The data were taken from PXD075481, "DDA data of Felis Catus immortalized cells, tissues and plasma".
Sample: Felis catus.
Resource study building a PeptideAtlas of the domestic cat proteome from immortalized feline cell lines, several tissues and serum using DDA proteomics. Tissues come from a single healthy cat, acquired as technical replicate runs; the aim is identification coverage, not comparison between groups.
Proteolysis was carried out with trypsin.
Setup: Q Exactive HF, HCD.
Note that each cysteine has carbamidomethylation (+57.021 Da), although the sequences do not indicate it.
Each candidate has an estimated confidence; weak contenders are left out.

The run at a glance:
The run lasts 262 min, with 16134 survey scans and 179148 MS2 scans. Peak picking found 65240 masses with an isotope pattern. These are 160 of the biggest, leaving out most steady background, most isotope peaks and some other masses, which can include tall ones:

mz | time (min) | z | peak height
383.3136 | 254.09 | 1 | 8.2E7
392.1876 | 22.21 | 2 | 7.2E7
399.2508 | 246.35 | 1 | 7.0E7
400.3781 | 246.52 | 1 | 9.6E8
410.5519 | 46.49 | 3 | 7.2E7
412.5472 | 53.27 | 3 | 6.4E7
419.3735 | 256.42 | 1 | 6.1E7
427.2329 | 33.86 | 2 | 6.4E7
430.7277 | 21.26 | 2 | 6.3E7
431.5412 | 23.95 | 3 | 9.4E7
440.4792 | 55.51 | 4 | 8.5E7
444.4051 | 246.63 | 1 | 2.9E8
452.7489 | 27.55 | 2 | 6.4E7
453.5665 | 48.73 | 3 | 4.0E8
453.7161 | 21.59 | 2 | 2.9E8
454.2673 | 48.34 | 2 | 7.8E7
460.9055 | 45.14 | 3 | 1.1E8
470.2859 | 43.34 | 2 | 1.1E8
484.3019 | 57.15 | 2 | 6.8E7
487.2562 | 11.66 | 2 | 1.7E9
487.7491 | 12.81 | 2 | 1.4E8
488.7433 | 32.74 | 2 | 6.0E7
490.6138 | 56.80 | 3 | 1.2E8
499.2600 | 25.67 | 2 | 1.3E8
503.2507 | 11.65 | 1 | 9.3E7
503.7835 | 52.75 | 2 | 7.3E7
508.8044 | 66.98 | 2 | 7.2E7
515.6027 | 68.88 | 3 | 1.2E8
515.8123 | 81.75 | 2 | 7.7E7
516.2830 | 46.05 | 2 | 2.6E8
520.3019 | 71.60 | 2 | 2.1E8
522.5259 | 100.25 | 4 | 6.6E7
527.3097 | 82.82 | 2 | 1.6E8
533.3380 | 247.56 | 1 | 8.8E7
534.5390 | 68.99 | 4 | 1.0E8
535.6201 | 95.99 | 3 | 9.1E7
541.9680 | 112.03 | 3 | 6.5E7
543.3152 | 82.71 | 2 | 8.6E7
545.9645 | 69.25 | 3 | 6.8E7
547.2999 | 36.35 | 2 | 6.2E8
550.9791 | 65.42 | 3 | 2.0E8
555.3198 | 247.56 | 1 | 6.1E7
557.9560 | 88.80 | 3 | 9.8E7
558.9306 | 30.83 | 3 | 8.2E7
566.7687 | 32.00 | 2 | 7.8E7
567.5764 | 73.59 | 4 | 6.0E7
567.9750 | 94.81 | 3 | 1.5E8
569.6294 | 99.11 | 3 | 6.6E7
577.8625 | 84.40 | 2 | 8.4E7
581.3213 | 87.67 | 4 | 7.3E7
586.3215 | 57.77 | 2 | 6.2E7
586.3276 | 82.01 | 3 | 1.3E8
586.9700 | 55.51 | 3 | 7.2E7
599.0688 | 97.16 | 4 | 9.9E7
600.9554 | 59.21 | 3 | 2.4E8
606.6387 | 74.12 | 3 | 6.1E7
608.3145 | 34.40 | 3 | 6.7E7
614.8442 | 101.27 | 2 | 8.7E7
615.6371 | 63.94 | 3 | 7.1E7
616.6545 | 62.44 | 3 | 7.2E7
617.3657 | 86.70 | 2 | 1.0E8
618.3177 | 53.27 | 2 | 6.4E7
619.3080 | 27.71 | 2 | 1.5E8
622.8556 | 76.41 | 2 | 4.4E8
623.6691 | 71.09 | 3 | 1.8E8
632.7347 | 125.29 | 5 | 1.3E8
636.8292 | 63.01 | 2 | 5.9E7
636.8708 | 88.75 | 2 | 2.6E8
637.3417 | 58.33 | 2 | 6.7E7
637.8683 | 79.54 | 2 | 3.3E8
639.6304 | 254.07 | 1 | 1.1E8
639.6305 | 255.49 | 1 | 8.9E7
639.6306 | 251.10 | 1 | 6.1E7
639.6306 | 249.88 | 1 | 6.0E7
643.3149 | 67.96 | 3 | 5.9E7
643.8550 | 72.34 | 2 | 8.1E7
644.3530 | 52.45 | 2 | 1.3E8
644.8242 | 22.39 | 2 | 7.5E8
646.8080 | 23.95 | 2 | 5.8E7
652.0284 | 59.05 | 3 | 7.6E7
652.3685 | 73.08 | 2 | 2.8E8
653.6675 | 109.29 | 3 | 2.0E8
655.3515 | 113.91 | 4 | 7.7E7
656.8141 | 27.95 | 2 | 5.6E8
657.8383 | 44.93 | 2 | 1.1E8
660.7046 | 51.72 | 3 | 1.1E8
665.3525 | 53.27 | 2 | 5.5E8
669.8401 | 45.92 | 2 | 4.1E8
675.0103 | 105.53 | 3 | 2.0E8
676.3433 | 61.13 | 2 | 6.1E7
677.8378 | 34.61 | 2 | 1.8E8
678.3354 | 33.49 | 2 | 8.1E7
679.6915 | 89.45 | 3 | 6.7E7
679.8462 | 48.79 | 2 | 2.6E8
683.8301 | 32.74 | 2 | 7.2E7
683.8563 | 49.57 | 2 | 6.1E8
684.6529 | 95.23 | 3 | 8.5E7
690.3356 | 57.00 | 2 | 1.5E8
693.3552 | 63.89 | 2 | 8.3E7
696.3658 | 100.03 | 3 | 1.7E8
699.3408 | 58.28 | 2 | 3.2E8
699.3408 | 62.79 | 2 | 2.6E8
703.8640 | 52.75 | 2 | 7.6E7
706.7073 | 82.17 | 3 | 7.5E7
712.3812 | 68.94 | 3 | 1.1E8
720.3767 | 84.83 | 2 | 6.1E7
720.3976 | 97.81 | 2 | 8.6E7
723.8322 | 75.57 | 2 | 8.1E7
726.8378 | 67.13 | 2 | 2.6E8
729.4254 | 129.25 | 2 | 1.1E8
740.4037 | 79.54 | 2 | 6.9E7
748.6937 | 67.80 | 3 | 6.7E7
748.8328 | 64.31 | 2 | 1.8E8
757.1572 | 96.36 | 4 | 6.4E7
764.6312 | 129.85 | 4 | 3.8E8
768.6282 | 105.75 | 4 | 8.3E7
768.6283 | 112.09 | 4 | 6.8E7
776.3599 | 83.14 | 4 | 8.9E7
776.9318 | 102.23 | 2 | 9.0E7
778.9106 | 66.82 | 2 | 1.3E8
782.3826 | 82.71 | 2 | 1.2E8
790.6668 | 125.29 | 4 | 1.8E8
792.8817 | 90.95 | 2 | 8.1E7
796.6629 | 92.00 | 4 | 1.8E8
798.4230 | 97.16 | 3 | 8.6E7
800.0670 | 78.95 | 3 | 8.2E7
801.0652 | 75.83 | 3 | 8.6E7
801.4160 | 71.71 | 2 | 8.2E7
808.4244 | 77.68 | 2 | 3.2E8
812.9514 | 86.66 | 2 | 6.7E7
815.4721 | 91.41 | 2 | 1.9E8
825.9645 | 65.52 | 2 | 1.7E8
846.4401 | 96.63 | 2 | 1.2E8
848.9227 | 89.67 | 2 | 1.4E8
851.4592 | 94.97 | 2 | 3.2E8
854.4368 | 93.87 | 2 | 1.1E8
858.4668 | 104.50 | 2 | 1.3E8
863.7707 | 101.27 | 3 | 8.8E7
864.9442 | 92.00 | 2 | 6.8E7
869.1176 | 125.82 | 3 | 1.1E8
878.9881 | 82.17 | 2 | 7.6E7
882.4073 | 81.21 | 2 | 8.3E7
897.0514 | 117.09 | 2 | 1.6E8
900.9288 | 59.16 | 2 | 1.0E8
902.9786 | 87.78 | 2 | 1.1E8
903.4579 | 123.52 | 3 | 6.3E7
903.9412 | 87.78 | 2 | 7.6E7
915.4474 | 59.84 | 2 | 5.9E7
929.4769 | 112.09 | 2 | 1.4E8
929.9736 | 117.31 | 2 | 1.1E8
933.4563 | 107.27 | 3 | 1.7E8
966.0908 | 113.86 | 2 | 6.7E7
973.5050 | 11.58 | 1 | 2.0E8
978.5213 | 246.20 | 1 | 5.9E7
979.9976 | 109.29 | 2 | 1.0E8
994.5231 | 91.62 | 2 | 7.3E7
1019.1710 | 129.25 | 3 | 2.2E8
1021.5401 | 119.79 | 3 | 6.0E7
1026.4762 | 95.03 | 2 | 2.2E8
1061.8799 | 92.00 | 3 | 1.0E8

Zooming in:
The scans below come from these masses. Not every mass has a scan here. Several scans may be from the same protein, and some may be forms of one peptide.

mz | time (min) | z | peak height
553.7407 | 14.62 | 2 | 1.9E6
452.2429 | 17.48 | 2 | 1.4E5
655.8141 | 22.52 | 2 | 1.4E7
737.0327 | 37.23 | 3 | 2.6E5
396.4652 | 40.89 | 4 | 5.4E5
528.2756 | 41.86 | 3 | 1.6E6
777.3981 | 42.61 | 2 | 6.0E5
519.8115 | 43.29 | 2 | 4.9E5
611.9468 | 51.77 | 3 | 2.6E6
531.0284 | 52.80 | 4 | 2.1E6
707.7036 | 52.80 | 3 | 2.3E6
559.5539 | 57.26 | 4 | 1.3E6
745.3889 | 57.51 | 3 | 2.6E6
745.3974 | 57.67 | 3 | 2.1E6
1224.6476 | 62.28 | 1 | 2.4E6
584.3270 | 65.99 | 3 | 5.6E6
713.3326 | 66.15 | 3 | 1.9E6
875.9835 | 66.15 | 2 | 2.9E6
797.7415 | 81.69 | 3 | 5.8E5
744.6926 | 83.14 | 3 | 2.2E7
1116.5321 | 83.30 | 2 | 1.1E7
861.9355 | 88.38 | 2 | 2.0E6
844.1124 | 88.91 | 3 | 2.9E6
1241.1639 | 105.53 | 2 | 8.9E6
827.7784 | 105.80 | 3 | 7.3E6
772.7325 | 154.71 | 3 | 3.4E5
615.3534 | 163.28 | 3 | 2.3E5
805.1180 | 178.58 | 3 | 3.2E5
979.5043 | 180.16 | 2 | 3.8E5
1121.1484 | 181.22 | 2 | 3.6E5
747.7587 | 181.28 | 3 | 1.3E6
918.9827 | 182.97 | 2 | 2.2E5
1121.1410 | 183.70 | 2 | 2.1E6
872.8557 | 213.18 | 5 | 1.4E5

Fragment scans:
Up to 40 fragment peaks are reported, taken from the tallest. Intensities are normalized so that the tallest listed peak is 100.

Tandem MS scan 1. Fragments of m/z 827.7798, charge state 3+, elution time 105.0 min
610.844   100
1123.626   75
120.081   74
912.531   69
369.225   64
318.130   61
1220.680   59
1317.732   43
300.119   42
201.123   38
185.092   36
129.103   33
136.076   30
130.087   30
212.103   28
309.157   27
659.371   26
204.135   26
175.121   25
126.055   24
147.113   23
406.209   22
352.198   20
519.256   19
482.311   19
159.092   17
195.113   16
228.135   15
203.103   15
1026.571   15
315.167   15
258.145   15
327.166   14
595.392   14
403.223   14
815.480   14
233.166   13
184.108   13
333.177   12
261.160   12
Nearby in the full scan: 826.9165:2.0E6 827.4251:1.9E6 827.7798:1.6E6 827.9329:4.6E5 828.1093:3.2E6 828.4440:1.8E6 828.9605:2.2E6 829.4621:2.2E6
Top candidate: FSTSGLSISGLNPPPNPGYLLPPR
Confidence: 0.90
Source protein: IF rod domain-containing protein (INA, A0ABI7W069)
Fragment assignments: {"y11(2+)": 610.844, "y10": 1123.626, "imm. F": 120.081, "y8": 912.531, "y3": 369.225, "y11": 1220.680, "y12": 1317.732, "internal LS": 201.123, "imm. Y": 136.076, "internal NP": 212.103, "internal NPP": 309.157, "y12(2+)": 659.371, "y1": 175.121, "internal NPPP": 406.209, "y3-NH3": 352.198, "y4": 482.311, "internal PP": 195.113, "internal LN": 228.135, "y9": 1026.571, "internal SGL": 258.145, "y5": 595.392, "y7": 815.480, "internal NP-CO": 184.108}

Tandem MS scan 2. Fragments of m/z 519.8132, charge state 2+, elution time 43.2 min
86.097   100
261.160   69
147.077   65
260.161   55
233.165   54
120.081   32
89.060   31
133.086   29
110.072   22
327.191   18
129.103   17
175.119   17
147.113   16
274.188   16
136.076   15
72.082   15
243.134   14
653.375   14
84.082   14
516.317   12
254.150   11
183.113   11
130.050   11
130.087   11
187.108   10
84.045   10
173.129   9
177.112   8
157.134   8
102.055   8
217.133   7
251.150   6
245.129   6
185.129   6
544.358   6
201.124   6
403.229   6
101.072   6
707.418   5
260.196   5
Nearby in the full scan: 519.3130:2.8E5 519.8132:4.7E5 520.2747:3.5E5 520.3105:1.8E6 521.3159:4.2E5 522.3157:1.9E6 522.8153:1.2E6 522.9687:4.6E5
Top candidate: IAFYAGLKR
Confidence: 0.80
Source protein: C1q domain-containing protein (C1QL3, A0ABI7YSH3), if the peptide is right
Fragment assignments: {"imm. L/I": 86.097, "imm. F": 120.081, "y1": 175.119, "imm. Y": 136.076, "imm. K-NH3": 84.082, "a2": 157.134, "b2": 185.129, "y5": 544.358, "y6": 707.418}

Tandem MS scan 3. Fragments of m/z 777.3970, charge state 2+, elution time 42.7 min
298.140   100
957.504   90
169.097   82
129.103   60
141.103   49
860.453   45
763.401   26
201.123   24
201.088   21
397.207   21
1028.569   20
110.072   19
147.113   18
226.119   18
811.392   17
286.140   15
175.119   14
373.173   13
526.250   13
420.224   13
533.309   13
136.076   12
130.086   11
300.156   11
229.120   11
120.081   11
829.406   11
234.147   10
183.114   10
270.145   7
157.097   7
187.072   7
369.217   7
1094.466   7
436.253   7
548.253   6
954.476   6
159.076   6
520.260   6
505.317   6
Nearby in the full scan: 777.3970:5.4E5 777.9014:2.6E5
Top candidate: PAEVEAPPPQIYDK
Confidence: 0.99
Source protein: Stress-activated protein kinase JNK (MAPK10, A0ABI8A6S3)
Fragment assignments: {"b3": 298.140, "y8": 957.504, "b2": 169.097, "y1-H2O": 129.103, "a2": 141.103, "y7": 860.453, "y6": 763.401, "internal EV-CO": 201.123, "internal AE": 201.088, "b4": 397.207, "y1": 147.113, "internal PQ": 226.119, "b5": 526.250, "internal PPPQ": 420.224, "internal PPPQI": 533.309, "imm. Y": 136.076, "y1-NH3": 130.086, "internal AEV": 300.156, "internal EV": 229.120, "a3": 270.145, "internal PPQI": 436.253}

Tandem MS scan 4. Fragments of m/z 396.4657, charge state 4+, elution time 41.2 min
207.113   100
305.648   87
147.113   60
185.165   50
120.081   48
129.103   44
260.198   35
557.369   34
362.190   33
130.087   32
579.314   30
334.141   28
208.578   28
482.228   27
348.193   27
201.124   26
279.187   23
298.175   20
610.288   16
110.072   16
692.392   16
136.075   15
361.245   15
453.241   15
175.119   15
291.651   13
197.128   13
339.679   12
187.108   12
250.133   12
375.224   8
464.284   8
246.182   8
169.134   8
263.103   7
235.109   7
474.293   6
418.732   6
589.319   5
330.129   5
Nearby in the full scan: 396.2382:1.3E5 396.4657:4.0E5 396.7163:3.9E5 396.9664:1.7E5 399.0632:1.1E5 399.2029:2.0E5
Top candidate: MRGHQLLSADVDIK
Confidence: 0.99
Source protein: Vesicle-fusing ATPase (NSF, A0ABI7Y1H0)
Fragment assignments: {"b5(2+)": 305.648, "y1": 147.113, "y1-H2O": 129.103, "y2": 260.198, "b6(2+)": 362.190, "y1-NH3": 130.087, "b4": 482.228, "b5": 610.288, "imm. H": 110.072, "b8-H2O(2+)": 453.241, "y3": 375.224, "y4": 474.293, "b7(2+)": 418.732, "y5": 589.319, "internal DVD": 330.129}

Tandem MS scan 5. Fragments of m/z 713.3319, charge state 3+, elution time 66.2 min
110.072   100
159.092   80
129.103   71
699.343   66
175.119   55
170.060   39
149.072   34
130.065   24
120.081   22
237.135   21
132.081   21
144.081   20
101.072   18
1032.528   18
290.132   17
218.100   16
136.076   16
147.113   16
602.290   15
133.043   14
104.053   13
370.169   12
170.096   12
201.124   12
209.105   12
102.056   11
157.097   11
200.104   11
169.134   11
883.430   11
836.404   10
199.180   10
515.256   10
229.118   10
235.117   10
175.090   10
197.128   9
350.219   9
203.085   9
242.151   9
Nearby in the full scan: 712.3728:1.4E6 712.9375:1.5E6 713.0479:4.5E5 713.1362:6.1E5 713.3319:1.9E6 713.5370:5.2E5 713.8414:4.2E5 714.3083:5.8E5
Top candidate: DLGSQTPQALTFNDGMSEVK
Confidence: 0.30
Source protein: Zinc finger and BTB domain containing 14 (ZBTB14, A0ABI7W9B1), if the peptide is right
Fragment assignments: {"y1-H2O": 129.103, "b7": 699.343, "imm. F": 120.081, "imm. Q": 101.072, "y1": 147.113, "b6": 602.290, "imm. M": 104.053, "a2": 201.124, "imm. E": 102.056, "y16(2+)": 883.430, "b2": 229.118}

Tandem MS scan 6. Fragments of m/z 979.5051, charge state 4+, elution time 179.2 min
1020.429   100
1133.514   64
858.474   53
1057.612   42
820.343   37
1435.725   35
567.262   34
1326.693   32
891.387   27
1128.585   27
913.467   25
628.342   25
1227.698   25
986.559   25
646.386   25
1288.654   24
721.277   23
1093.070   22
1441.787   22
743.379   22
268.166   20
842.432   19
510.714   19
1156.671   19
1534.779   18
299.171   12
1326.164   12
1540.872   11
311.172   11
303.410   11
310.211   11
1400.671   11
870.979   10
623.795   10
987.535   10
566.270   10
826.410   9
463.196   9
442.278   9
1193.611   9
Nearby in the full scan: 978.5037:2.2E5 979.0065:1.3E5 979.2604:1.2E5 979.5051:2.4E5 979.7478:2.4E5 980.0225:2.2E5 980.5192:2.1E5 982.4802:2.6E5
Top candidate: [-17.0265]-QVHDEEVAELLATLQASSQAAAEVDVAVAKPDLSSALR
Confidence: 0.99
Source protein: IF rod domain-containing protein (INA, A0ABI7W069)
Fragment assignments: {"b9": 1020.429, "b10": 1133.514, "y8": 858.474, "y10": 1057.612, "b7": 820.343, "b10(2+)": 567.262, "y27-NH3(2+)": 1326.693, "b8": 891.387, "y23(2+)": 1128.585, "y19(3+)": 628.342, "y12": 1227.698, "y9": 986.559, "y6": 646.386, "b6": 721.277, "y22(2+)": 1093.070, "y14": 1441.787, "b9(2+)": 510.714, "y11": 1156.671, "y15": 1540.872, "b13-H2O": 1400.671, "y17(2+)": 870.979, "b11(2+)": 623.795, "b4": 463.196}
Probable second peptide in the scan: VNPIVFFDIAVDGEPLGR [z=2] - b3 311.172, y4 442.278, y8 842.432, y9 913.467, y12 1288.654, y13 1435.725, y14 1534.779

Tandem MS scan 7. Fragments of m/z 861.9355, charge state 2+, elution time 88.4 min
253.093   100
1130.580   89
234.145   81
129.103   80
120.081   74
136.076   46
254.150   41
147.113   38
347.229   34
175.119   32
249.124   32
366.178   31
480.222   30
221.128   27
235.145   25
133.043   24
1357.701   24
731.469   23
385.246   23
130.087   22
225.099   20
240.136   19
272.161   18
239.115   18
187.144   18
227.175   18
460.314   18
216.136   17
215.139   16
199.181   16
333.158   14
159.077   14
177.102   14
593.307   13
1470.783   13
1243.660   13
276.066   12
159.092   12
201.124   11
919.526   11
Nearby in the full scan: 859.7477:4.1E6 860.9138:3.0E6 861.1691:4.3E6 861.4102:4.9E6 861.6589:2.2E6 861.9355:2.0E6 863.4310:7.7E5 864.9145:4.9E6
Top candidate: DHINLPGFCGLNPLR
Confidence: 0.90
Source protein: Purine nucleoside phosphorylase (PNP, A0ABI7XWD4)
Fragment assignments: {"b2": 253.093, "y10": 1130.580, "imm. F": 120.081, "y1": 175.119, "b3": 366.178, "b4": 480.222, "imm. C(cam)": 133.043, "y12": 1357.701, "a2": 225.099, "b5": 593.307, "y13": 1470.783, "y11": 1243.660}

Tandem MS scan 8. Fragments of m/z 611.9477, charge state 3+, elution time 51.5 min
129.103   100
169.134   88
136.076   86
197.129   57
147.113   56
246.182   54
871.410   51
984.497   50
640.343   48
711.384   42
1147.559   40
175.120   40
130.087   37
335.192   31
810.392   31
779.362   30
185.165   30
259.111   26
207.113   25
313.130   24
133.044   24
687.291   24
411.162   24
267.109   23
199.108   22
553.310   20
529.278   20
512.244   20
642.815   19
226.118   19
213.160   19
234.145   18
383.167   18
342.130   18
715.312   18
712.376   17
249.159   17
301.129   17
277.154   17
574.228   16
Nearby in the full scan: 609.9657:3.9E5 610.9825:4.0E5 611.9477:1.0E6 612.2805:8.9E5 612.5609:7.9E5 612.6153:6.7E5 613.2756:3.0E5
Top candidate: [+42.0106]-SFGSEHYLCASSYRK
Confidence: 0.99
Source protein: IF rod domain-containing protein (INA, A0ABI7W069)
Fragment assignments: {"y1-H2O": 129.103, "imm. Y": 136.076, "y1": 147.113, "y7": 871.410, "y8": 984.497, "y5": 640.343, "y6": 711.384, "y9": 1147.559, "y1-NH3": 130.087, "y13(2+)": 779.362, "b2-H2O": 259.111, "imm. C(cam)": 133.044, "internal GSEH": 411.162, "y4": 553.310, "y10(2+)": 642.815}

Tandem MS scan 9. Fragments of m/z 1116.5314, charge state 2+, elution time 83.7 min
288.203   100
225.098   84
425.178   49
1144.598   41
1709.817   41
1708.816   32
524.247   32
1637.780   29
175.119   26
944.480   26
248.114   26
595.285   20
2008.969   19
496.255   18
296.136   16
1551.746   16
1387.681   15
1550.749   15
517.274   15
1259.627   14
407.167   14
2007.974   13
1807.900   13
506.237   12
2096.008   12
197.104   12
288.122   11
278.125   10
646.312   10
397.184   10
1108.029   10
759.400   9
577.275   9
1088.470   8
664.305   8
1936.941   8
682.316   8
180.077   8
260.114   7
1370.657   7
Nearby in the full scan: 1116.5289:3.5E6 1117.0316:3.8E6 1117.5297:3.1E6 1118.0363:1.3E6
Top candidate: HSAEVASYQDSIGQLENDLR
Confidence: 0.99
Source protein: IF rod domain-containing protein (INA, A0ABI7W069)
Fragment assignments: {"y2": 288.203, "b2": 225.098, "b4": 425.178, "y10": 1144.598, "y15 13C": 1709.817, "y15": 1708.816, "b5": 524.247, "y14": 1637.780, "y1": 175.119, "y8": 944.480, "b6": 595.285, "y18 13C": 2008.969, "a5": 496.255, "b3": 296.136, "y13 13C": 1551.746, "y12": 1387.681, "y13": 1550.749, "y4": 517.274, "y11": 1259.627, "b4-H2O": 407.167, "y18": 2007.974, "y16": 1807.900, "b5-H2O": 506.237, "a2": 197.104, "internal SAE": 288.122, "b3-H2O": 278.125, "y5": 646.312, "a4": 397.184, "prec-NH3(2+)": 1108.029, "y6": 759.400, "b6-H2O": 577.275, "b10": 1088.470, "b7-H2O": 664.305, "y17": 1936.941, "b7": 682.316, "y12-NH3": 1370.657}

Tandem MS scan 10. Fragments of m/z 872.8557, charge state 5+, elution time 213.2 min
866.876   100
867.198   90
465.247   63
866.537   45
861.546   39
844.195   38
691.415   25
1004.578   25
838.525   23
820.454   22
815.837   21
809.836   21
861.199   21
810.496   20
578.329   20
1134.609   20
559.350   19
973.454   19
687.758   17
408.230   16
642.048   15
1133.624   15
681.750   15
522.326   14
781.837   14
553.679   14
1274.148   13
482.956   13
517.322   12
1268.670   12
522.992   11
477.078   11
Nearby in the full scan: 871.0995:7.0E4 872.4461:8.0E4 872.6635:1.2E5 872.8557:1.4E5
Top candidate: KDVLQEMEMLNAFSTTIHVPNIATGEQLLEALELLGNFK selected as M+3
Confidence: 0.25
Lower-ranked matches: KDVLQEMEMLN[+0.9840]AFSTTIHVPNIATGEQLLEALELLGNFK selected as M+2 (0.15); KDVLQEMEMLNAFSTTIHVPN[+0.9840]IATGEQLLEALELLGNFK selected as M+2 (0.15)
Source protein: Vesicle-fusing ATPase (NSF, A0ABI7Y1H0), if the peptide is right
Fragment assignments for the leading candidate: {"y4": 465.247, "y6": 691.415, "y9": 1004.578, "y7": 820.454, "y5": 578.329, "b8": 973.454, "y3": 408.230, "y10": 1133.624}

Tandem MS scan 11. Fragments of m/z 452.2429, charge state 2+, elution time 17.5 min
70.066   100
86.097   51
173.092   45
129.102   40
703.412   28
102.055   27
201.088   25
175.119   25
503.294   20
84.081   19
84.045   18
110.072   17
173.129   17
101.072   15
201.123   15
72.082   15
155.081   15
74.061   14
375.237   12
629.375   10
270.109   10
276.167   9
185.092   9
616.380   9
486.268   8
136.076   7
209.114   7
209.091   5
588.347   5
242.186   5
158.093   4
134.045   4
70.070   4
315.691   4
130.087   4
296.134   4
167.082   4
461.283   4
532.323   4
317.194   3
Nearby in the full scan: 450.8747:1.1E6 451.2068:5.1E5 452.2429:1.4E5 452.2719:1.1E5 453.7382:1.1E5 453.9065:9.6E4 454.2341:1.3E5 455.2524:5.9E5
Top candidate: AESLQVTR
Confidence: 0.99
Source protein: Vesicle-fusing ATPase (NSF, A0ABI7Y1H0)
Fragment assignments: {"imm. L/I": 86.097, "a2": 173.092, "y6": 703.412, "imm. E": 102.055, "b2": 201.088, "y1": 175.119, "y4": 503.294, "imm. E-H2O": 84.045, "internal SL-CO": 173.129, "imm. Q": 101.072, "internal SL": 201.123, "imm. V": 72.082, "imm. T": 74.061, "y3": 375.237, "b3-H2O": 270.109, "y2": 276.167, "y5": 616.380, "y4-NH3": 486.268, "y1-NH3": 158.093}

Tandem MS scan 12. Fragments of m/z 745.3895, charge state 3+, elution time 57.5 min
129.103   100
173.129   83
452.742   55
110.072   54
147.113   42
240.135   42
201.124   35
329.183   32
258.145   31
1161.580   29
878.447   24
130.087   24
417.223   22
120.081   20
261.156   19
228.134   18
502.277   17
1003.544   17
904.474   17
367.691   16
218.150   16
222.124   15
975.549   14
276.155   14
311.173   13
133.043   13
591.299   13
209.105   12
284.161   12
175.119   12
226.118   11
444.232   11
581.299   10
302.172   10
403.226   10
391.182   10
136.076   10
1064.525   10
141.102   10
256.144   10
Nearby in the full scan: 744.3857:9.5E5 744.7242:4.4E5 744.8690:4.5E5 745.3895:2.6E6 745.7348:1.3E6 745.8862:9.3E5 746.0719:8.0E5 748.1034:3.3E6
Top candidate: TNHRPQVAVICGSGLGNLVNK
Confidence: 0.90
Source protein: Purine nucleoside phosphorylase (PNP, A0ABI7XWD4)
Fragment assignments: {"y1-H2O": 129.103, "b8(2+)": 452.742, "imm. H": 110.072, "y1": 147.113, "internal SGL-H2O": 240.135, "internal SGL": 258.145, "y1-NH3": 130.087, "b7(2+)": 417.223, "y2": 261.156, "internal GLG": 228.134, "b9(2+)": 502.277, "b9": 1003.544, "b8": 904.474, "b6(2+)": 367.691, "a9": 975.549, "imm. C(cam)": 133.043, "b8-NH3(2+)": 444.232}

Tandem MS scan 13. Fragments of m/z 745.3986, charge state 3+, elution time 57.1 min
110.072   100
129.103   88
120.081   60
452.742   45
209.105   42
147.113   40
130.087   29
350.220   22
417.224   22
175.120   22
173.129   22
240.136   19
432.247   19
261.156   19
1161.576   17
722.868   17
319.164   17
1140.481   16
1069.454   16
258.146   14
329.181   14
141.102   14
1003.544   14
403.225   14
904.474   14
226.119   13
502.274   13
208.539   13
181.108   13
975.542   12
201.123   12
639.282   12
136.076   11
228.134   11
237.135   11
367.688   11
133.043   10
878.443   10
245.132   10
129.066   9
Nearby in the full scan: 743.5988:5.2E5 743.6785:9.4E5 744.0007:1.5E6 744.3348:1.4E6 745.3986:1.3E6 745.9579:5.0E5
The same precursor as scan 12 and at about the same time. Recurring here: scan 12's b6(2+), b7(2+), b8, b8(2+), b9, b9(2+), y1 and y2.
Top candidate: TNHRPQVAVICGSGLGNLVNK
Confidence: 0.90
Source protein: Purine nucleoside phosphorylase (PNP, A0ABI7XWD4)
Fragment assignments: {"imm. H": 110.072, "y1-H2O": 129.103, "b8(2+)": 452.742, "y1": 147.113, "y1-NH3": 130.087, "b7(2+)": 417.224, "internal SGL-H2O": 240.136, "y2": 261.156, "internal SGL": 258.146, "b9": 1003.544, "b8": 904.474, "b9(2+)": 502.274, "internal GLG": 228.134, "b6(2+)": 367.688, "imm. C(cam)": 133.043}

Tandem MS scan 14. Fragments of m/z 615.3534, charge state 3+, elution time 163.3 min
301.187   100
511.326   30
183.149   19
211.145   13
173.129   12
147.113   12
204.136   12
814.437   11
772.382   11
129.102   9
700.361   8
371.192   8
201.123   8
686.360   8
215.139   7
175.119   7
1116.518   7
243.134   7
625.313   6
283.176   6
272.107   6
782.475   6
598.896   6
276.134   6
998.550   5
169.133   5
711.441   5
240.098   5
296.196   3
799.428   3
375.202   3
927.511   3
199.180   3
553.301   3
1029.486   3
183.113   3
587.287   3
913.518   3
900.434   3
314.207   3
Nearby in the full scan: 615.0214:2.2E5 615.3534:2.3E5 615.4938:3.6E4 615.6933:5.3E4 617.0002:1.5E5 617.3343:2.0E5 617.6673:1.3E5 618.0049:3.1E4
Top candidate: LEQFVSILMASIPLPGK selected as M+1
Confidence: 0.99
Source protein: Purine nucleoside phosphorylase (PNP, A0ABI7XWD4)
Fragment assignments: {"y3": 301.187, "y5": 511.326, "internal IP-CO": 183.149, "internal IP": 211.145, "internal SI-CO": 173.129, "y1": 147.113, "y2": 204.136, "y1-H2O": 129.102, "b3": 371.192, "internal SI": 201.123, "a2": 215.139, "b2": 243.134, "y3-H2O": 283.176, "y8": 782.475, "internal QF": 276.134, "y7": 711.441, "internal SIL-H2O": 296.196, "internal QFV": 375.202, "internal SI-H2O": 183.113, "y9": 913.518, "internal SIL": 314.207}

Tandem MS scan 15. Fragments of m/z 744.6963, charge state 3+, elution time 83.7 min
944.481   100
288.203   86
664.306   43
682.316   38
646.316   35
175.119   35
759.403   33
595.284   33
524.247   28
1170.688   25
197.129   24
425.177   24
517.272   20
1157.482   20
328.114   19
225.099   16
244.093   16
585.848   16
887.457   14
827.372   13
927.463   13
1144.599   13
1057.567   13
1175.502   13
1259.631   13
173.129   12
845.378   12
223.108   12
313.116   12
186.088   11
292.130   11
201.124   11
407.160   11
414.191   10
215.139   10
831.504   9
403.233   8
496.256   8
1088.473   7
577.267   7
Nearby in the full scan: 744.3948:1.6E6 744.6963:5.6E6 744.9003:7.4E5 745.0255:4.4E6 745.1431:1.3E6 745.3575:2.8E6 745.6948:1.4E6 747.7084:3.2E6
Same neutral mass as scan 9, at another charge and at about the same time. The peaks in common include scan 9's y1, y2, y4, y5, y6, y8, y10 and y11.
Top candidate: HSAEVASYQDSIGQLENDLR
Confidence: 0.99
Source protein: IF rod domain-containing protein (INA, A0ABI7W069)
Fragment assignments: {"y8": 944.481, "y2": 288.203, "b7-H2O": 664.306, "b7": 682.316, "y5": 646.316, "y1": 175.119, "y6": 759.403, "b6": 595.284, "b5": 524.247, "b4": 425.177, "y4": 517.272, "b11-H2O": 1157.482, "b2": 225.099, "internal QD": 244.093, "y7": 887.457, "b8-H2O": 827.372, "y8-NH3": 927.463, "y10": 1144.599, "y9": 1057.567, "b11": 1175.502, "y11": 1259.631, "internal SI-CO": 173.129, "b8": 845.378, "internal GQ": 186.088, "internal YQ": 292.130, "internal SI": 201.124, "internal YQD": 407.160, "b8-H2O(2+)": 414.191, "y3": 403.233, "a5": 496.256, "b10": 1088.473, "b6-H2O": 577.267}

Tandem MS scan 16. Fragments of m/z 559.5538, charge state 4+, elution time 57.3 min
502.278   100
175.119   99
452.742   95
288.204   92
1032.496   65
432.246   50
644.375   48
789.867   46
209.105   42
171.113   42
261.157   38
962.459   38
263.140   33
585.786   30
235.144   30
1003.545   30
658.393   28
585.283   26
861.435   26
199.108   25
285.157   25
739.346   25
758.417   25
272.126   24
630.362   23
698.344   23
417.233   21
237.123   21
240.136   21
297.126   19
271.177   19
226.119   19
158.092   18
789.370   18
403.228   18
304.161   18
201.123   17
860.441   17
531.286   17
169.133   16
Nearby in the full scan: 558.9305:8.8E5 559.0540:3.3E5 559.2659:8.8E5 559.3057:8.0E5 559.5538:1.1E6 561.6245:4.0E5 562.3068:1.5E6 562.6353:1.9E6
Top candidate: TNHRPQVAVICGSGLGNLVNK selected as M+1
Confidence: 0.60
Source protein: Purine nucleoside phosphorylase (PNP, A0ABI7XWD4), if the peptide is right
Fragment assignments: {"b9(2+)": 502.278, "b8(2+)": 452.742, "y6": 644.375, "y2": 261.157, "b9": 1003.545, "internal LGN": 285.157}

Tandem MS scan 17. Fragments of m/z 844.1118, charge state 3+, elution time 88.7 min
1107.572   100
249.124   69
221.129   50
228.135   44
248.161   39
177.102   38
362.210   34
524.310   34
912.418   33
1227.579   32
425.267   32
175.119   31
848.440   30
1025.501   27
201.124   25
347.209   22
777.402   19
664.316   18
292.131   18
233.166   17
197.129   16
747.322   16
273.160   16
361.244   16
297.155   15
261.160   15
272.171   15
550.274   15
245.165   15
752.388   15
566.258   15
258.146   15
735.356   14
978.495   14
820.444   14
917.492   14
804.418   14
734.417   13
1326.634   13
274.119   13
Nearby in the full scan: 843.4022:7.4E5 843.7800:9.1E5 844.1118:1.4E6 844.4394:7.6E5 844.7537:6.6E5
Top candidate: GLGFSIAGGIGN[+0.9840]QHIPGDNSIYITK
Confidence: 0.35
Lower-ranked matches: GLGFSIAGGIGNQ[+0.9840]HIPGDNSIYITK (0.30); GLGFSIAGGIGNQHIPGDNSIYITK selected as M+1 (0.15)
Source protein: Discs large MAGUK scaffold protein 3 (DLG3, A0ABI7WUB1)
Fragment assignments for the leading candidate: {"y10": 1107.572, "b3": 228.135, "y2": 248.161, "y4": 524.310, "internal GFS": 292.131, "y3": 361.244, "b16-NH3(2+)": 752.388, "y19(2+)": 978.495, "internal GFS-H2O": 274.119}

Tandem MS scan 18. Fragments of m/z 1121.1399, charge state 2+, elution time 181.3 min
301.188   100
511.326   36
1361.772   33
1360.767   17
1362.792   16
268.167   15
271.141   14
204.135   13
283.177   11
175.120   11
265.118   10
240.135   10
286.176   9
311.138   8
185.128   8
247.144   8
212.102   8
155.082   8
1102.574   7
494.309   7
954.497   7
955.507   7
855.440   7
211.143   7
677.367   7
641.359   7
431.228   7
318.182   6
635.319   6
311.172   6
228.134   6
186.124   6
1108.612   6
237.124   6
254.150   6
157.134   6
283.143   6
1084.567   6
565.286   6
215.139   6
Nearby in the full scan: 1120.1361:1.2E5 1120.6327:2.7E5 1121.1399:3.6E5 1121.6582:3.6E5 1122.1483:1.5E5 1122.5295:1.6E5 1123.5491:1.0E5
Top candidate: AAQKLEQFVSILMASIPLPGK
Confidence: 0.90
Source protein: Purine nucleoside phosphorylase (PNP, A0ABI7XWD4)
Fragment assignments: {"y3": 301.188, "y5": 511.326, "internal LPG": 268.167, "b3": 271.141, "y2": 204.135, "y3-H2O": 283.177, "b5-H2O": 494.309, "b6": 641.359, "y2-H2O": 186.124, "b10-H2O": 1084.567}

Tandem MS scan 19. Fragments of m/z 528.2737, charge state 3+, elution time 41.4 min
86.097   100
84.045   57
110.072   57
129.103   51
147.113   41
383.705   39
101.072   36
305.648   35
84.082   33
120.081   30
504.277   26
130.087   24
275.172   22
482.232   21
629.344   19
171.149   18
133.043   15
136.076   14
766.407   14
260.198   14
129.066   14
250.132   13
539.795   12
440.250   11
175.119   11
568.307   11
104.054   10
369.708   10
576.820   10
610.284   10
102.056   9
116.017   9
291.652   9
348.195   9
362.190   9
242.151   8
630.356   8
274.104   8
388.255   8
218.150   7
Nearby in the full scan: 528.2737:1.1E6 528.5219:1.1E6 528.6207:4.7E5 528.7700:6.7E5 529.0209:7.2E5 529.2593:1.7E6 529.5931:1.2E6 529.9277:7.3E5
Same neutral mass as scan 4, at another charge and at about the same time. Shared peaks include that scan's b4, b5, b5(2+), b6(2+), y1 and y2.
Top candidate: MRGHQLLSADVDIK
Confidence: 0.90
Source protein: Vesicle-fusing ATPase (NSF, A0ABI7Y1H0)
Fragment assignments: {"imm. L/I": 86.097, "imm. Q-NH3": 84.045, "imm. H": 110.072, "y1-H2O": 129.103, "y1": 147.113, "imm. Q": 101.072, "b5(2+)": 305.648, "imm. K-NH3": 84.082, "y1-NH3": 130.087, "b4": 482.232, "y2": 260.198, "imm. M": 104.054, "b5": 610.284, "b6(2+)": 362.190, "internal SAD": 274.104}

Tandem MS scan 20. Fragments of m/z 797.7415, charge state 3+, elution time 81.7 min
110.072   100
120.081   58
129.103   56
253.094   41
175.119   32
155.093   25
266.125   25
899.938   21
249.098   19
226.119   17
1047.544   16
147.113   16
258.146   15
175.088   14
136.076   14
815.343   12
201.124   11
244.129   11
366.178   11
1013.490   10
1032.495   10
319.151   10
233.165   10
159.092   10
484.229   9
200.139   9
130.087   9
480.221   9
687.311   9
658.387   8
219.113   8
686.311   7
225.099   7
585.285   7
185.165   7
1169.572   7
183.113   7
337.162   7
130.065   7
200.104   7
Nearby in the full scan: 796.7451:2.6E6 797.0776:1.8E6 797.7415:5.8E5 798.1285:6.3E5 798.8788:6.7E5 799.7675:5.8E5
Compared with scan 7, the neutral mass is about 668.35 Da heavier. Shared peaks include that scan's b2, b3, b4 and y1.
Top candidate: DHINLPGFCGLNPLRGPNEDR
Confidence: 0.90
Source protein: Purine nucleoside phosphorylase (PNP, A0ABI7XWD4)
Fragment assignments: {"imm. H": 110.072, "imm. F": 120.081, "b2": 253.094, "y1": 175.119, "y16(2+)": 899.938, "b3": 366.178, "b4": 480.221, "y6": 687.311, "a2": 225.099}

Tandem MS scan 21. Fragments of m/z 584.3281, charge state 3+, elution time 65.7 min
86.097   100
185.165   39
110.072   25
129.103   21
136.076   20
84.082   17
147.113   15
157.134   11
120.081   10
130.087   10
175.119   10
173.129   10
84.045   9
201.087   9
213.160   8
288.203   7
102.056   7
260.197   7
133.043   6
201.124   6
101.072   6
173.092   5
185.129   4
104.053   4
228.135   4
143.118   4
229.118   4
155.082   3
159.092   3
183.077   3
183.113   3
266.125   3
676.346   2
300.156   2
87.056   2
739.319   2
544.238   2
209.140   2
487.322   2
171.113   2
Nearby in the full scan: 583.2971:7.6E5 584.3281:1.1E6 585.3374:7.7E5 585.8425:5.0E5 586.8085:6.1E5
Top candidate: LVEALCAEHQINLIK
Confidence: 0.90
Source protein: 40S ribosomal protein S12 (RPS12, A0ABI7X6L4)
Fragment assignments: {"imm. L/I": 86.097, "a2": 185.165, "imm. H": 110.072, "y1-H2O": 129.103, "imm. K-NH3": 84.082, "y1": 147.113, "internal AL-CO": 157.134, "y1-NH3": 130.087, "imm. E-H2O": 84.045, "internal EA": 201.087, "b2": 213.160, "imm. E": 102.056, "y2": 260.197, "imm. C(cam)": 133.043, "internal VE-CO": 201.124, "imm. Q": 101.072, "internal EA-CO": 173.092, "internal AL": 185.129, "internal IN": 228.135, "internal VE": 229.118, "internal EA-H2O": 183.077, "internal HQ": 266.125, "internal VEA": 300.156, "imm. N": 87.056, "y4": 487.322}

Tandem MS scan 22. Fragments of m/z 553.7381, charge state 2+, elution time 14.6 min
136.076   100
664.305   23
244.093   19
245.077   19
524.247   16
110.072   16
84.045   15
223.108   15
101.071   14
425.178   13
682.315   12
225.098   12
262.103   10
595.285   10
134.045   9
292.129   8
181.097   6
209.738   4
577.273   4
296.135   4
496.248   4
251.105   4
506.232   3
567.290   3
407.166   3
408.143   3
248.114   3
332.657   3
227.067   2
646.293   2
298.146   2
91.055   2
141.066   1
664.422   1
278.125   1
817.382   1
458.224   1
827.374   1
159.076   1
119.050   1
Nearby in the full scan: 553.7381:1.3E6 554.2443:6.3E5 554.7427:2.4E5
Relative to scan 9, the neutral mass is about 1125.59 Da lighter. Recurring here: scan 9's b2, b3, b4, b5, b6 and b7. Shifted by that mass: that scan's y11 to 134.045 (y1 here).
Top candidate: HSAEVASYQD
Confidence: 0.99
Source protein: IF rod domain-containing protein (INA, A0ABI7W069)
Fragment assignments: {"imm. Y": 136.076, "b7-H2O": 664.305, "y2-H2O": 244.093, "y2-NH3": 245.077, "b5": 524.247, "imm. H": 110.072, "imm. E-H2O": 84.045, "internal SY-CO": 223.108, "imm. Q": 101.071, "b4": 425.178, "b7": 682.315, "b2": 225.098, "y2": 262.103, "b6": 595.285, "y1": 134.045, "internal YQ": 292.129, "b6-H2O": 577.273, "b3": 296.135, "a5": 496.248, "internal SY": 251.105, "b5-H2O": 506.232, "a6": 567.290, "b4-H2O": 407.166, "y3-NH3": 408.143, "b7-H2O(2+)": 332.657, "b6(2+)": 298.146, "internal SA-H2O": 141.066, "b3-H2O": 278.125, "b8-H2O": 827.374, "internal SA": 159.076}

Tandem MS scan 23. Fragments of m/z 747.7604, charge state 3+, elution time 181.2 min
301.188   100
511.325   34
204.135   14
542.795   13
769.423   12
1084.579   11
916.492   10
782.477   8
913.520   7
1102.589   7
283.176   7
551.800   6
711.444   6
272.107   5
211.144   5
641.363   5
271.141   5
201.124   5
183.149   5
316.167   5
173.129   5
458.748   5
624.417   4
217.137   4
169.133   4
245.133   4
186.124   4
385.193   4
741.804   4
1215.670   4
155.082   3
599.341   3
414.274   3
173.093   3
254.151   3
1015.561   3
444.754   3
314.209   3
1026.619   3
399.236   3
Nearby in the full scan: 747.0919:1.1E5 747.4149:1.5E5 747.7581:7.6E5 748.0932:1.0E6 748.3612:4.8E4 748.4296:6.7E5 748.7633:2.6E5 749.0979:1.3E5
The same neutral mass as scan 18, at another charge and at about the same time. Recurring here: scan 18's b3, b6, y2, y3 and y5.
Top candidate: AAQKLEQFVSILMASIPLPGK
Confidence: 0.99
Source protein: Purine nucleoside phosphorylase (PNP, A0ABI7XWD4)
Fragment assignments: {"y3": 301.188, "y5": 511.325, "y2": 204.135, "b10-H2O(2+)": 542.795, "b7": 769.423, "b10-H2O": 1084.579, "b8": 916.492, "y8": 782.477, "y9": 913.520, "b10": 1102.589, "y3-H2O": 283.176, "b10(2+)": 551.800, "y7": 711.444, "internal IP": 211.144, "b6": 641.363, "b3": 271.141, "internal SI": 201.124, "internal IP-CO": 183.149, "internal LMA": 316.167, "internal SI-CO": 173.129, "b8(2+)": 458.748, "internal LM-CO": 217.137, "internal LM": 245.133, "y2-H2O": 186.124, "b11": 1215.670, "internal PG": 155.082, "b11-H2O(2+)": 599.341, "y4": 414.274, "b9": 1015.561, "internal SIL": 314.209, "b4": 399.236}

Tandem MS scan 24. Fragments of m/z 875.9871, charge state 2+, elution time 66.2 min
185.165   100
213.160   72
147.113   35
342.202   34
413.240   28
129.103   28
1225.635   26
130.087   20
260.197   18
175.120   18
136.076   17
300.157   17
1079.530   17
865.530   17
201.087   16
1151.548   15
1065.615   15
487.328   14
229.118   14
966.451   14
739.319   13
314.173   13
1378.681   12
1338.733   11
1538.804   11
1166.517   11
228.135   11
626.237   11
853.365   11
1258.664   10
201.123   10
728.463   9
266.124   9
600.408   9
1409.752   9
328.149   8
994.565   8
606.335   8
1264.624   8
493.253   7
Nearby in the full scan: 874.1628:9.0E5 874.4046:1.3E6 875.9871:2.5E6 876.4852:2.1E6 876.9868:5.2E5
The same neutral mass as scan 21, at another charge and at about the same time. The peaks in common include scan 21's b2, y1, y2 and y4.
Top candidate: LVEALCAEHQINLIK
Confidence: 0.99
Source protein: 40S ribosomal protein S12 (RPS12, A0ABI7X6L4)
Fragment assignments: {"a2": 185.165, "b2": 213.160, "y1": 147.113, "b3": 342.202, "b4": 413.240, "y1-H2O": 129.103, "y10": 1225.635, "y1-NH3": 130.087, "y2": 260.197, "internal VEA": 300.157, "y7": 865.530, "internal EA": 201.087, "b10": 1151.548, "y9": 1065.615, "y4": 487.328, "internal VE": 229.118, "internal EAL": 314.173, "b12": 1378.681, "y11": 1338.733, "y13": 1538.804, "internal IN": 228.135, "internal VE-CO": 201.123, "y6": 728.463, "internal HQ": 266.124, "y5": 600.408, "y12": 1409.752, "y8": 994.565, "b11": 1264.624, "internal HQIN": 493.253}

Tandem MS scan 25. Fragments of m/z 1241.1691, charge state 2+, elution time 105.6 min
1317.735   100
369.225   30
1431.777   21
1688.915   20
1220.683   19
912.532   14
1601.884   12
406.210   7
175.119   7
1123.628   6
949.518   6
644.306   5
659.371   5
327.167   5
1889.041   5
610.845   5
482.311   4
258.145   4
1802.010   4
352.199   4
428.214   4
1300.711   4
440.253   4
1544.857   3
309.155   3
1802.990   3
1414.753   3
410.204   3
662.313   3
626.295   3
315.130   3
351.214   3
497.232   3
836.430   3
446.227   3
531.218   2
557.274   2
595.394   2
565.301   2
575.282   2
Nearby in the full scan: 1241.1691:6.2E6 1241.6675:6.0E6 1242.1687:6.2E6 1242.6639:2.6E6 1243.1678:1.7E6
Same neutral mass as scan 1, in a different charge state. Shared peaks include that scan's y3, y4, y5, y8, y10, y11, y12 and y12(2+).
Top candidate: FSTSGLSISGLNPPPNPGYLLPPR
Confidence: 0.99
Source protein: IF rod domain-containing protein (INA, A0ABI7W069)
Fragment assignments: {"y12": 1317.735, "y3": 369.225, "y13": 1431.777, "y16": 1688.915, "y11": 1220.683, "y8": 912.532, "y15": 1601.884, "internal NPPP": 406.210, "y1": 175.119, "y10": 1123.628, "y12(2+)": 659.371, "y18": 1889.041, "y4": 482.311, "internal SGL": 258.145, "y17": 1802.010, "y3-NH3": 352.199, "y12-NH3": 1300.711, "y14": 1544.857, "internal NPP": 309.155, "y13-NH3": 1414.753, "b7-H2O": 662.313, "internal PPNPGY": 626.295, "y3-H2O": 351.214, "y5": 595.394, "b6-H2O": 575.282}

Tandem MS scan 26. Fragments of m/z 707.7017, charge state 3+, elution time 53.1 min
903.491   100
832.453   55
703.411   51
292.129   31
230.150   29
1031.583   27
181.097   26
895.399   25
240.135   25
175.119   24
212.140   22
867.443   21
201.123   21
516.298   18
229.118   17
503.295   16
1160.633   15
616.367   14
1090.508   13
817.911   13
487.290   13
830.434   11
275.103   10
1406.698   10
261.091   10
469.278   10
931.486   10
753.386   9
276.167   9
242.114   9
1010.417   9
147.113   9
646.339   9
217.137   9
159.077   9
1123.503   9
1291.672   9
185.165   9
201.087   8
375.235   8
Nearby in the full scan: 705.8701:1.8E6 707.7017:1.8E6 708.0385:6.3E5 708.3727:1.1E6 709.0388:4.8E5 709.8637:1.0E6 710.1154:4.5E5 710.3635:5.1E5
Compared with scan 11, this peptide measures about 1217.61 Da heavier. Recurring here: scan 11's y1, y2, y3, y4 and y6.
Top candidate: ASTKVEVDMEKAESLQVTR
Confidence: 0.99
Source protein: Vesicle-fusing ATPase (NSF, A0ABI7Y1H0)
Fragment assignments: {"y8": 903.491, "y7": 832.453, "y6": 703.411, "internal TK": 230.150, "y9": 1031.583, "y1": 175.119, "internal TK-H2O": 212.140, "y15(2+)": 867.443, "internal SL": 201.123, "y9(2+)": 516.298, "internal VE": 229.118, "y4": 503.295, "y10": 1160.633, "b10": 1090.508, "y14(2+)": 817.911, "b5": 487.290, "b8": 830.434, "y12": 1406.698, "internal ME": 261.091, "b5-H2O": 469.278, "y16(2+)": 931.486, "y13(2+)": 753.386, "y2": 276.167, "b3-H2O": 242.114, "y11(2+)": 646.339, "b2": 159.077, "y11": 1291.672, "internal AE": 201.087, "y3": 375.235}

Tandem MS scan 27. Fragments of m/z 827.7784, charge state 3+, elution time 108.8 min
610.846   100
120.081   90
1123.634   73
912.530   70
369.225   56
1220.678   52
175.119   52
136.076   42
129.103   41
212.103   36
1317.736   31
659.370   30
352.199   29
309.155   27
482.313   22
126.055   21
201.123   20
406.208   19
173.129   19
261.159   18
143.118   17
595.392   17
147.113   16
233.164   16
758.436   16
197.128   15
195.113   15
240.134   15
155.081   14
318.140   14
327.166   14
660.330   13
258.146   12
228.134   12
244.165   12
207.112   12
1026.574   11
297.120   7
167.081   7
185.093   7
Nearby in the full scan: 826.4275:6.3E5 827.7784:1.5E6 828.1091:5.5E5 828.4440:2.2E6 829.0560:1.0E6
Same precursor as scan 1, but 4 min later. Recurring here: scan 1's y5, y8, y9, y10, y11, y11(2+), y12 and y12(2+).
Top candidate: FSTSGLSISGLNPPPNPGYLLPPR
Confidence: 0.90
Source protein: IF rod domain-containing protein (INA, A0ABI7W069)
Fragment assignments: {"y11(2+)": 610.846, "imm. F": 120.081, "y10": 1123.634, "y8": 912.530, "y3": 369.225, "y11": 1220.678, "y1": 175.119, "imm. Y": 136.076, "internal NP": 212.103, "y12": 1317.736, "y12(2+)": 659.370, "y3-NH3": 352.199, "internal NPP": 309.155, "y4": 482.313, "internal LS": 201.123, "internal NPPP": 406.208, "internal LS-CO": 173.129, "y5": 595.392, "internal PP": 195.113, "internal SGL-H2O": 240.134, "internal PG": 155.081, "internal SGL": 258.146, "internal LN": 228.134, "a2": 207.112, "y9": 1026.574}

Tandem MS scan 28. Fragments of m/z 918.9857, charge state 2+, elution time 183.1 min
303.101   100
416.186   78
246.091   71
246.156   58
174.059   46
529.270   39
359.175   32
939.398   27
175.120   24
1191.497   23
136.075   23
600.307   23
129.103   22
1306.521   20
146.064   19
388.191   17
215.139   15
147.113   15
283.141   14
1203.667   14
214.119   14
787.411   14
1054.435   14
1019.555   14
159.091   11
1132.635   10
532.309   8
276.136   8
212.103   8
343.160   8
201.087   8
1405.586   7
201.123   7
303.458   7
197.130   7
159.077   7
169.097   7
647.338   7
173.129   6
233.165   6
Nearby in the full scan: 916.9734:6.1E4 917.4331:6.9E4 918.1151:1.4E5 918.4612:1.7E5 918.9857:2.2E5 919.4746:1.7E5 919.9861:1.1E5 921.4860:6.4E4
Top candidate: MNLFQAITSALDNSLAK
Confidence: 0.99
Source protein: 3-methyl-2-oxobutanoate dehydrogenase (2-methylpropanoyl-transferring) (BCKDHB, A0ABI7XGS7)
Fragment assignments: {"b2": 246.091, "b3": 359.175, "y1-H2O": 129.103, "y1": 147.113, "y12": 1203.667, "y10": 1019.555, "y11": 1132.635, "y5": 532.309, "internal LDN": 343.160, "y2-NH3": 201.123, "y6": 647.338}

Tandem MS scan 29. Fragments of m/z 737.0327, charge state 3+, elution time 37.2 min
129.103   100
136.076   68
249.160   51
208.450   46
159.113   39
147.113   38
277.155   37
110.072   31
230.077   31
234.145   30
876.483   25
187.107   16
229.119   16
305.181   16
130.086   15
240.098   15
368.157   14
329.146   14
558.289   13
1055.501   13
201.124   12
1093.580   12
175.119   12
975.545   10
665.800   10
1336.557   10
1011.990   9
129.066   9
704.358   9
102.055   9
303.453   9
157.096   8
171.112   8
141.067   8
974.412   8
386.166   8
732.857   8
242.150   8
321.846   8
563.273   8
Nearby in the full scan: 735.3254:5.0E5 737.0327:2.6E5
Top candidate: VSSTGLSLKKEEEEEEEASK
Confidence: 0.90
Source protein: IF rod domain-containing protein (INA, A0ABI7W069)
Fragment assignments: {"y1-H2O": 129.103, "a2": 159.113, "y1": 147.113, "y2": 234.145, "b2": 187.107, "y3": 305.181, "y1-NH3": 130.086, "y19(2+)": 1055.501, "y11": 1336.557, "y18(2+)": 1011.990, "imm. E": 102.055, "y5": 563.273}

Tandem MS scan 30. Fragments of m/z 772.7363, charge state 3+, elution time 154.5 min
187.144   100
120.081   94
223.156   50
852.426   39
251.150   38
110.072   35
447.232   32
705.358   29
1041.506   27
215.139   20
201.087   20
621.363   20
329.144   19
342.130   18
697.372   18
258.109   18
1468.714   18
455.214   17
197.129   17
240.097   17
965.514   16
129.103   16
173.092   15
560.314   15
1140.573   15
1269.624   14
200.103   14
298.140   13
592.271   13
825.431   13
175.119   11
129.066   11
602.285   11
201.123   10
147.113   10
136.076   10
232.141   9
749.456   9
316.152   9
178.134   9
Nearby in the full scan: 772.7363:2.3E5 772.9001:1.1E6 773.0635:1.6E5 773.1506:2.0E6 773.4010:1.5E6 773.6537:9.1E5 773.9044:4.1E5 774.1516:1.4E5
Top candidate: TLDSLAEFFEDLADKPYTLK
Confidence: 0.60
Source protein: Tight junction protein 2 (TJP2, A0ABI7ZKL8), if the peptide is right
Fragment assignments: {"a2": 187.144, "imm. F": 120.081, "b2": 215.139, "y5": 621.363, "b2-H2O": 197.129, "y1-H2O": 129.103, "internal LDS-H2O": 298.140, "y1": 147.113, "imm. Y": 136.076, "y6": 749.456, "internal LDS": 316.152}
Probable second peptide in the scan: HIPDEIFLLTAEQIAQEVSEQHLSQGR [z=4] - y1 175.119, y2 232.141, b2 251.150, y4 447.232, y5 560.314, b5 592.271, y6 697.372, b6 705.358, y7 825.431, b7 852.426, b8 965.514, y9 1041.506, y10 1140.573, y11 1269.624, y13 1468.714

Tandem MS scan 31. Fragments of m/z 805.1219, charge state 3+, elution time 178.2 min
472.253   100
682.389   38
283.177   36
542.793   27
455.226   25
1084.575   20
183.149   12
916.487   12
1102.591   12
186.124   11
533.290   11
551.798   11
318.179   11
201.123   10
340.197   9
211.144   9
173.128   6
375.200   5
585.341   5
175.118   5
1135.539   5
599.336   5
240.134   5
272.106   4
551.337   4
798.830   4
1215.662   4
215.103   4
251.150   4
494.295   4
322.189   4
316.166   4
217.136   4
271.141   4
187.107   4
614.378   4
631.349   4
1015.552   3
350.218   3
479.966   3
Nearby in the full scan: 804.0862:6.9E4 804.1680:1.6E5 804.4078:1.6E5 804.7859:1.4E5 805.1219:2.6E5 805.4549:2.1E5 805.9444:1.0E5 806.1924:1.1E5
Top candidate: AAQKLEQFVSILMASIPLPGKGN selected as M+1
Confidence: 0.99
Source protein: Purine nucleoside phosphorylase (PNP, A0ABI7XWD4)
Fragment assignments: {"y5": 472.253, "y7": 682.389, "internal PGK": 283.177, "y11(2+)": 542.793, "y5-NH3": 455.226, "y11": 1084.575, "internal IP-CO": 183.149, "b8": 916.487, "b10": 1102.591, "internal GK": 186.124, "b10(2+)": 551.798, "y3": 318.179, "internal SI": 201.123, "internal PGKG": 340.197, "internal IP": 211.144, "internal SI-CO": 173.128, "y4": 375.200, "y6": 585.341, "y12(2+)": 599.336, "b11": 1215.662, "internal LMA": 316.166, "b3": 271.141, "internal VS": 187.107, "b9": 1015.552}

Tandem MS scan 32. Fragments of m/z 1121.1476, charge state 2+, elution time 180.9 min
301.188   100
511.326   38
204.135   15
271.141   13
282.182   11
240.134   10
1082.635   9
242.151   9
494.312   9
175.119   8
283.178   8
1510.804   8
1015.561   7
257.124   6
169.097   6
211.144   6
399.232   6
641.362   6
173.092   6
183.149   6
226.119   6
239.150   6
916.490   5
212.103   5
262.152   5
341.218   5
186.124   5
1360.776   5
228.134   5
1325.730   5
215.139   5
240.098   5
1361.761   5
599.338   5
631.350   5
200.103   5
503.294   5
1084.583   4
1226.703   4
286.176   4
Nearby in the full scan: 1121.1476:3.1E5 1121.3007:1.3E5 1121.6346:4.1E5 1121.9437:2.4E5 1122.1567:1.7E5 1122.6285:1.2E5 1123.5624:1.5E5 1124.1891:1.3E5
Same precursor as scan 18 and at about the same time. Recurring here: scan 18's b3, b6, y2, y3 and y5.
Top candidate: AAQKLEQFVSILMASIPLPGK
Confidence: 0.90
Source protein: Purine nucleoside phosphorylase (PNP, A0ABI7XWD4)
Fragment assignments: {"y3": 301.188, "y5": 511.326, "y2": 204.135, "b3": 271.141, "b5-H2O": 494.312, "y3-H2O": 283.178, "b9": 1015.561, "internal IP": 211.144, "b4": 399.232, "b6": 641.362, "internal IP-CO": 183.149, "b8": 916.490, "y2-H2O": 186.124, "b11-H2O(2+)": 599.338, "internal AQ": 200.103, "b10-H2O": 1084.583}

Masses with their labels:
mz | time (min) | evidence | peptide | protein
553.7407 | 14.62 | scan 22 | HSAEVASYQD | INA
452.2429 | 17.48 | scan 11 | AESLQVTR | NSF
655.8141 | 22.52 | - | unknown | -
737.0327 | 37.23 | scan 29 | VSSTGLSLKKEEEEEEEASK | INA
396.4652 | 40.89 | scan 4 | MRGHQLLSADVDIK | NSF
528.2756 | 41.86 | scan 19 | MRGHQLLSADVDIK | NSF
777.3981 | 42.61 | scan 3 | PAEVEAPPPQIYDK | MAPK10
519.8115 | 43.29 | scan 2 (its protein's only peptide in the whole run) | IAFYAGLKR (uncertain) | C1QL3, if the peptide is right (rests on one peptide)
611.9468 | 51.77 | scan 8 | [+42.0106]-SFGSEHYLCASSYRK | INA
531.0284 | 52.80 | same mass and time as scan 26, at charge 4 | ASTKVEVDMEKAESLQVTR | NSF
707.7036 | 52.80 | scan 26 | ASTKVEVDMEKAESLQVTR | NSF
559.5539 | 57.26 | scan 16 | TNHRPQVAVICGSGLGNLVNK selected as M+1 (uncertain) | PNP, if the peptide is right
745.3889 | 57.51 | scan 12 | TNHRPQVAVICGSGLGNLVNK | PNP
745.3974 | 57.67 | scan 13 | TNHRPQVAVICGSGLGNLVNK | PNP
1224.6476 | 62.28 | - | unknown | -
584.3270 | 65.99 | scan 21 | LVEALCAEHQINLIK | RPS12
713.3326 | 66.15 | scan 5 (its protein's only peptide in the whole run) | DLGSQTPQALTFNDGMSEVK (only a guess) | ZBTB14, if the peptide is right (rests on one peptide)
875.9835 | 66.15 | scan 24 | LVEALCAEHQINLIK | RPS12
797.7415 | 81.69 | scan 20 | DHINLPGFCGLNPLRGPNEDR | PNP
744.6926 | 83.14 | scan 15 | HSAEVASYQDSIGQLENDLR | INA
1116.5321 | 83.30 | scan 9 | HSAEVASYQDSIGQLENDLR | INA
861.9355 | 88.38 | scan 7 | DHINLPGFCGLNPLR | PNP
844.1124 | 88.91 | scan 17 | GLGFSIAGGIGN[+0.9840]QHIPGDNSIYITK (modification uncertain) | DLG3
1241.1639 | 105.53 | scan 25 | FSTSGLSISGLNPPPNPGYLLPPR | INA
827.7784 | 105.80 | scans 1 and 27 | FSTSGLSISGLNPPPNPGYLLPPR | INA
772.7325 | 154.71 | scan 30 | TLDSLAEFFEDLADKPYTLK (uncertain) | TJP2, if the peptide is right
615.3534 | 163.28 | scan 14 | LEQFVSILMASIPLPGK selected as M+1 | PNP
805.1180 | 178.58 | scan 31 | AAQKLEQFVSILMASIPLPGKGN selected as M+1 | PNP
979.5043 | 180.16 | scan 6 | [-17.0265]-QVHDEEVAELLATLQASSQAAAEVDVAVAKPDLSSALR | INA
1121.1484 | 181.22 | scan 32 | AAQKLEQFVSILMASIPLPGK | PNP
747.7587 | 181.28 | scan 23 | AAQKLEQFVSILMASIPLPGK | PNP
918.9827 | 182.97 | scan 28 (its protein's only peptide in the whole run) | MNLFQAITSALDNSLAK | BCKDHB (rests on one peptide)
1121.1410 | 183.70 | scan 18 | AAQKLEQFVSILMASIPLPGK | PNP
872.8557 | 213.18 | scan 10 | KDVLQEMEMLNAFSTTIHVPNIATGEQLLEALELLGNFK selected as M+3 (only a guess) | NSF, if the peptide is right

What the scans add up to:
- Scans 1, 6, 8, 9, 15, 22, 25, 27 and 29: 6 peptides of IF rod domain-containing protein (INA, A0ABI7W069). These scans cover residues 2-16, 228-265, 346-365, 406-429 and 438-457 of its 499 residues.
- Scans 4, 11, 19 and 26: 3 peptides of Vesicle-fusing ATPase (NSF, A0ABI7Y1H0). These scans cover residues 516-529 and 561-579 of its 873 residues. Scan 10 may belong here too.
- Scans 7, 12, 13, 14, 18, 20, 23, 31 and 32: 6 peptides of Purine nucleoside phosphorylase (PNP, A0ABI7XWD4). These scans cover residues 35-55, 148-168 and 281-303 of its 303 residues. Scan 16 may belong here too.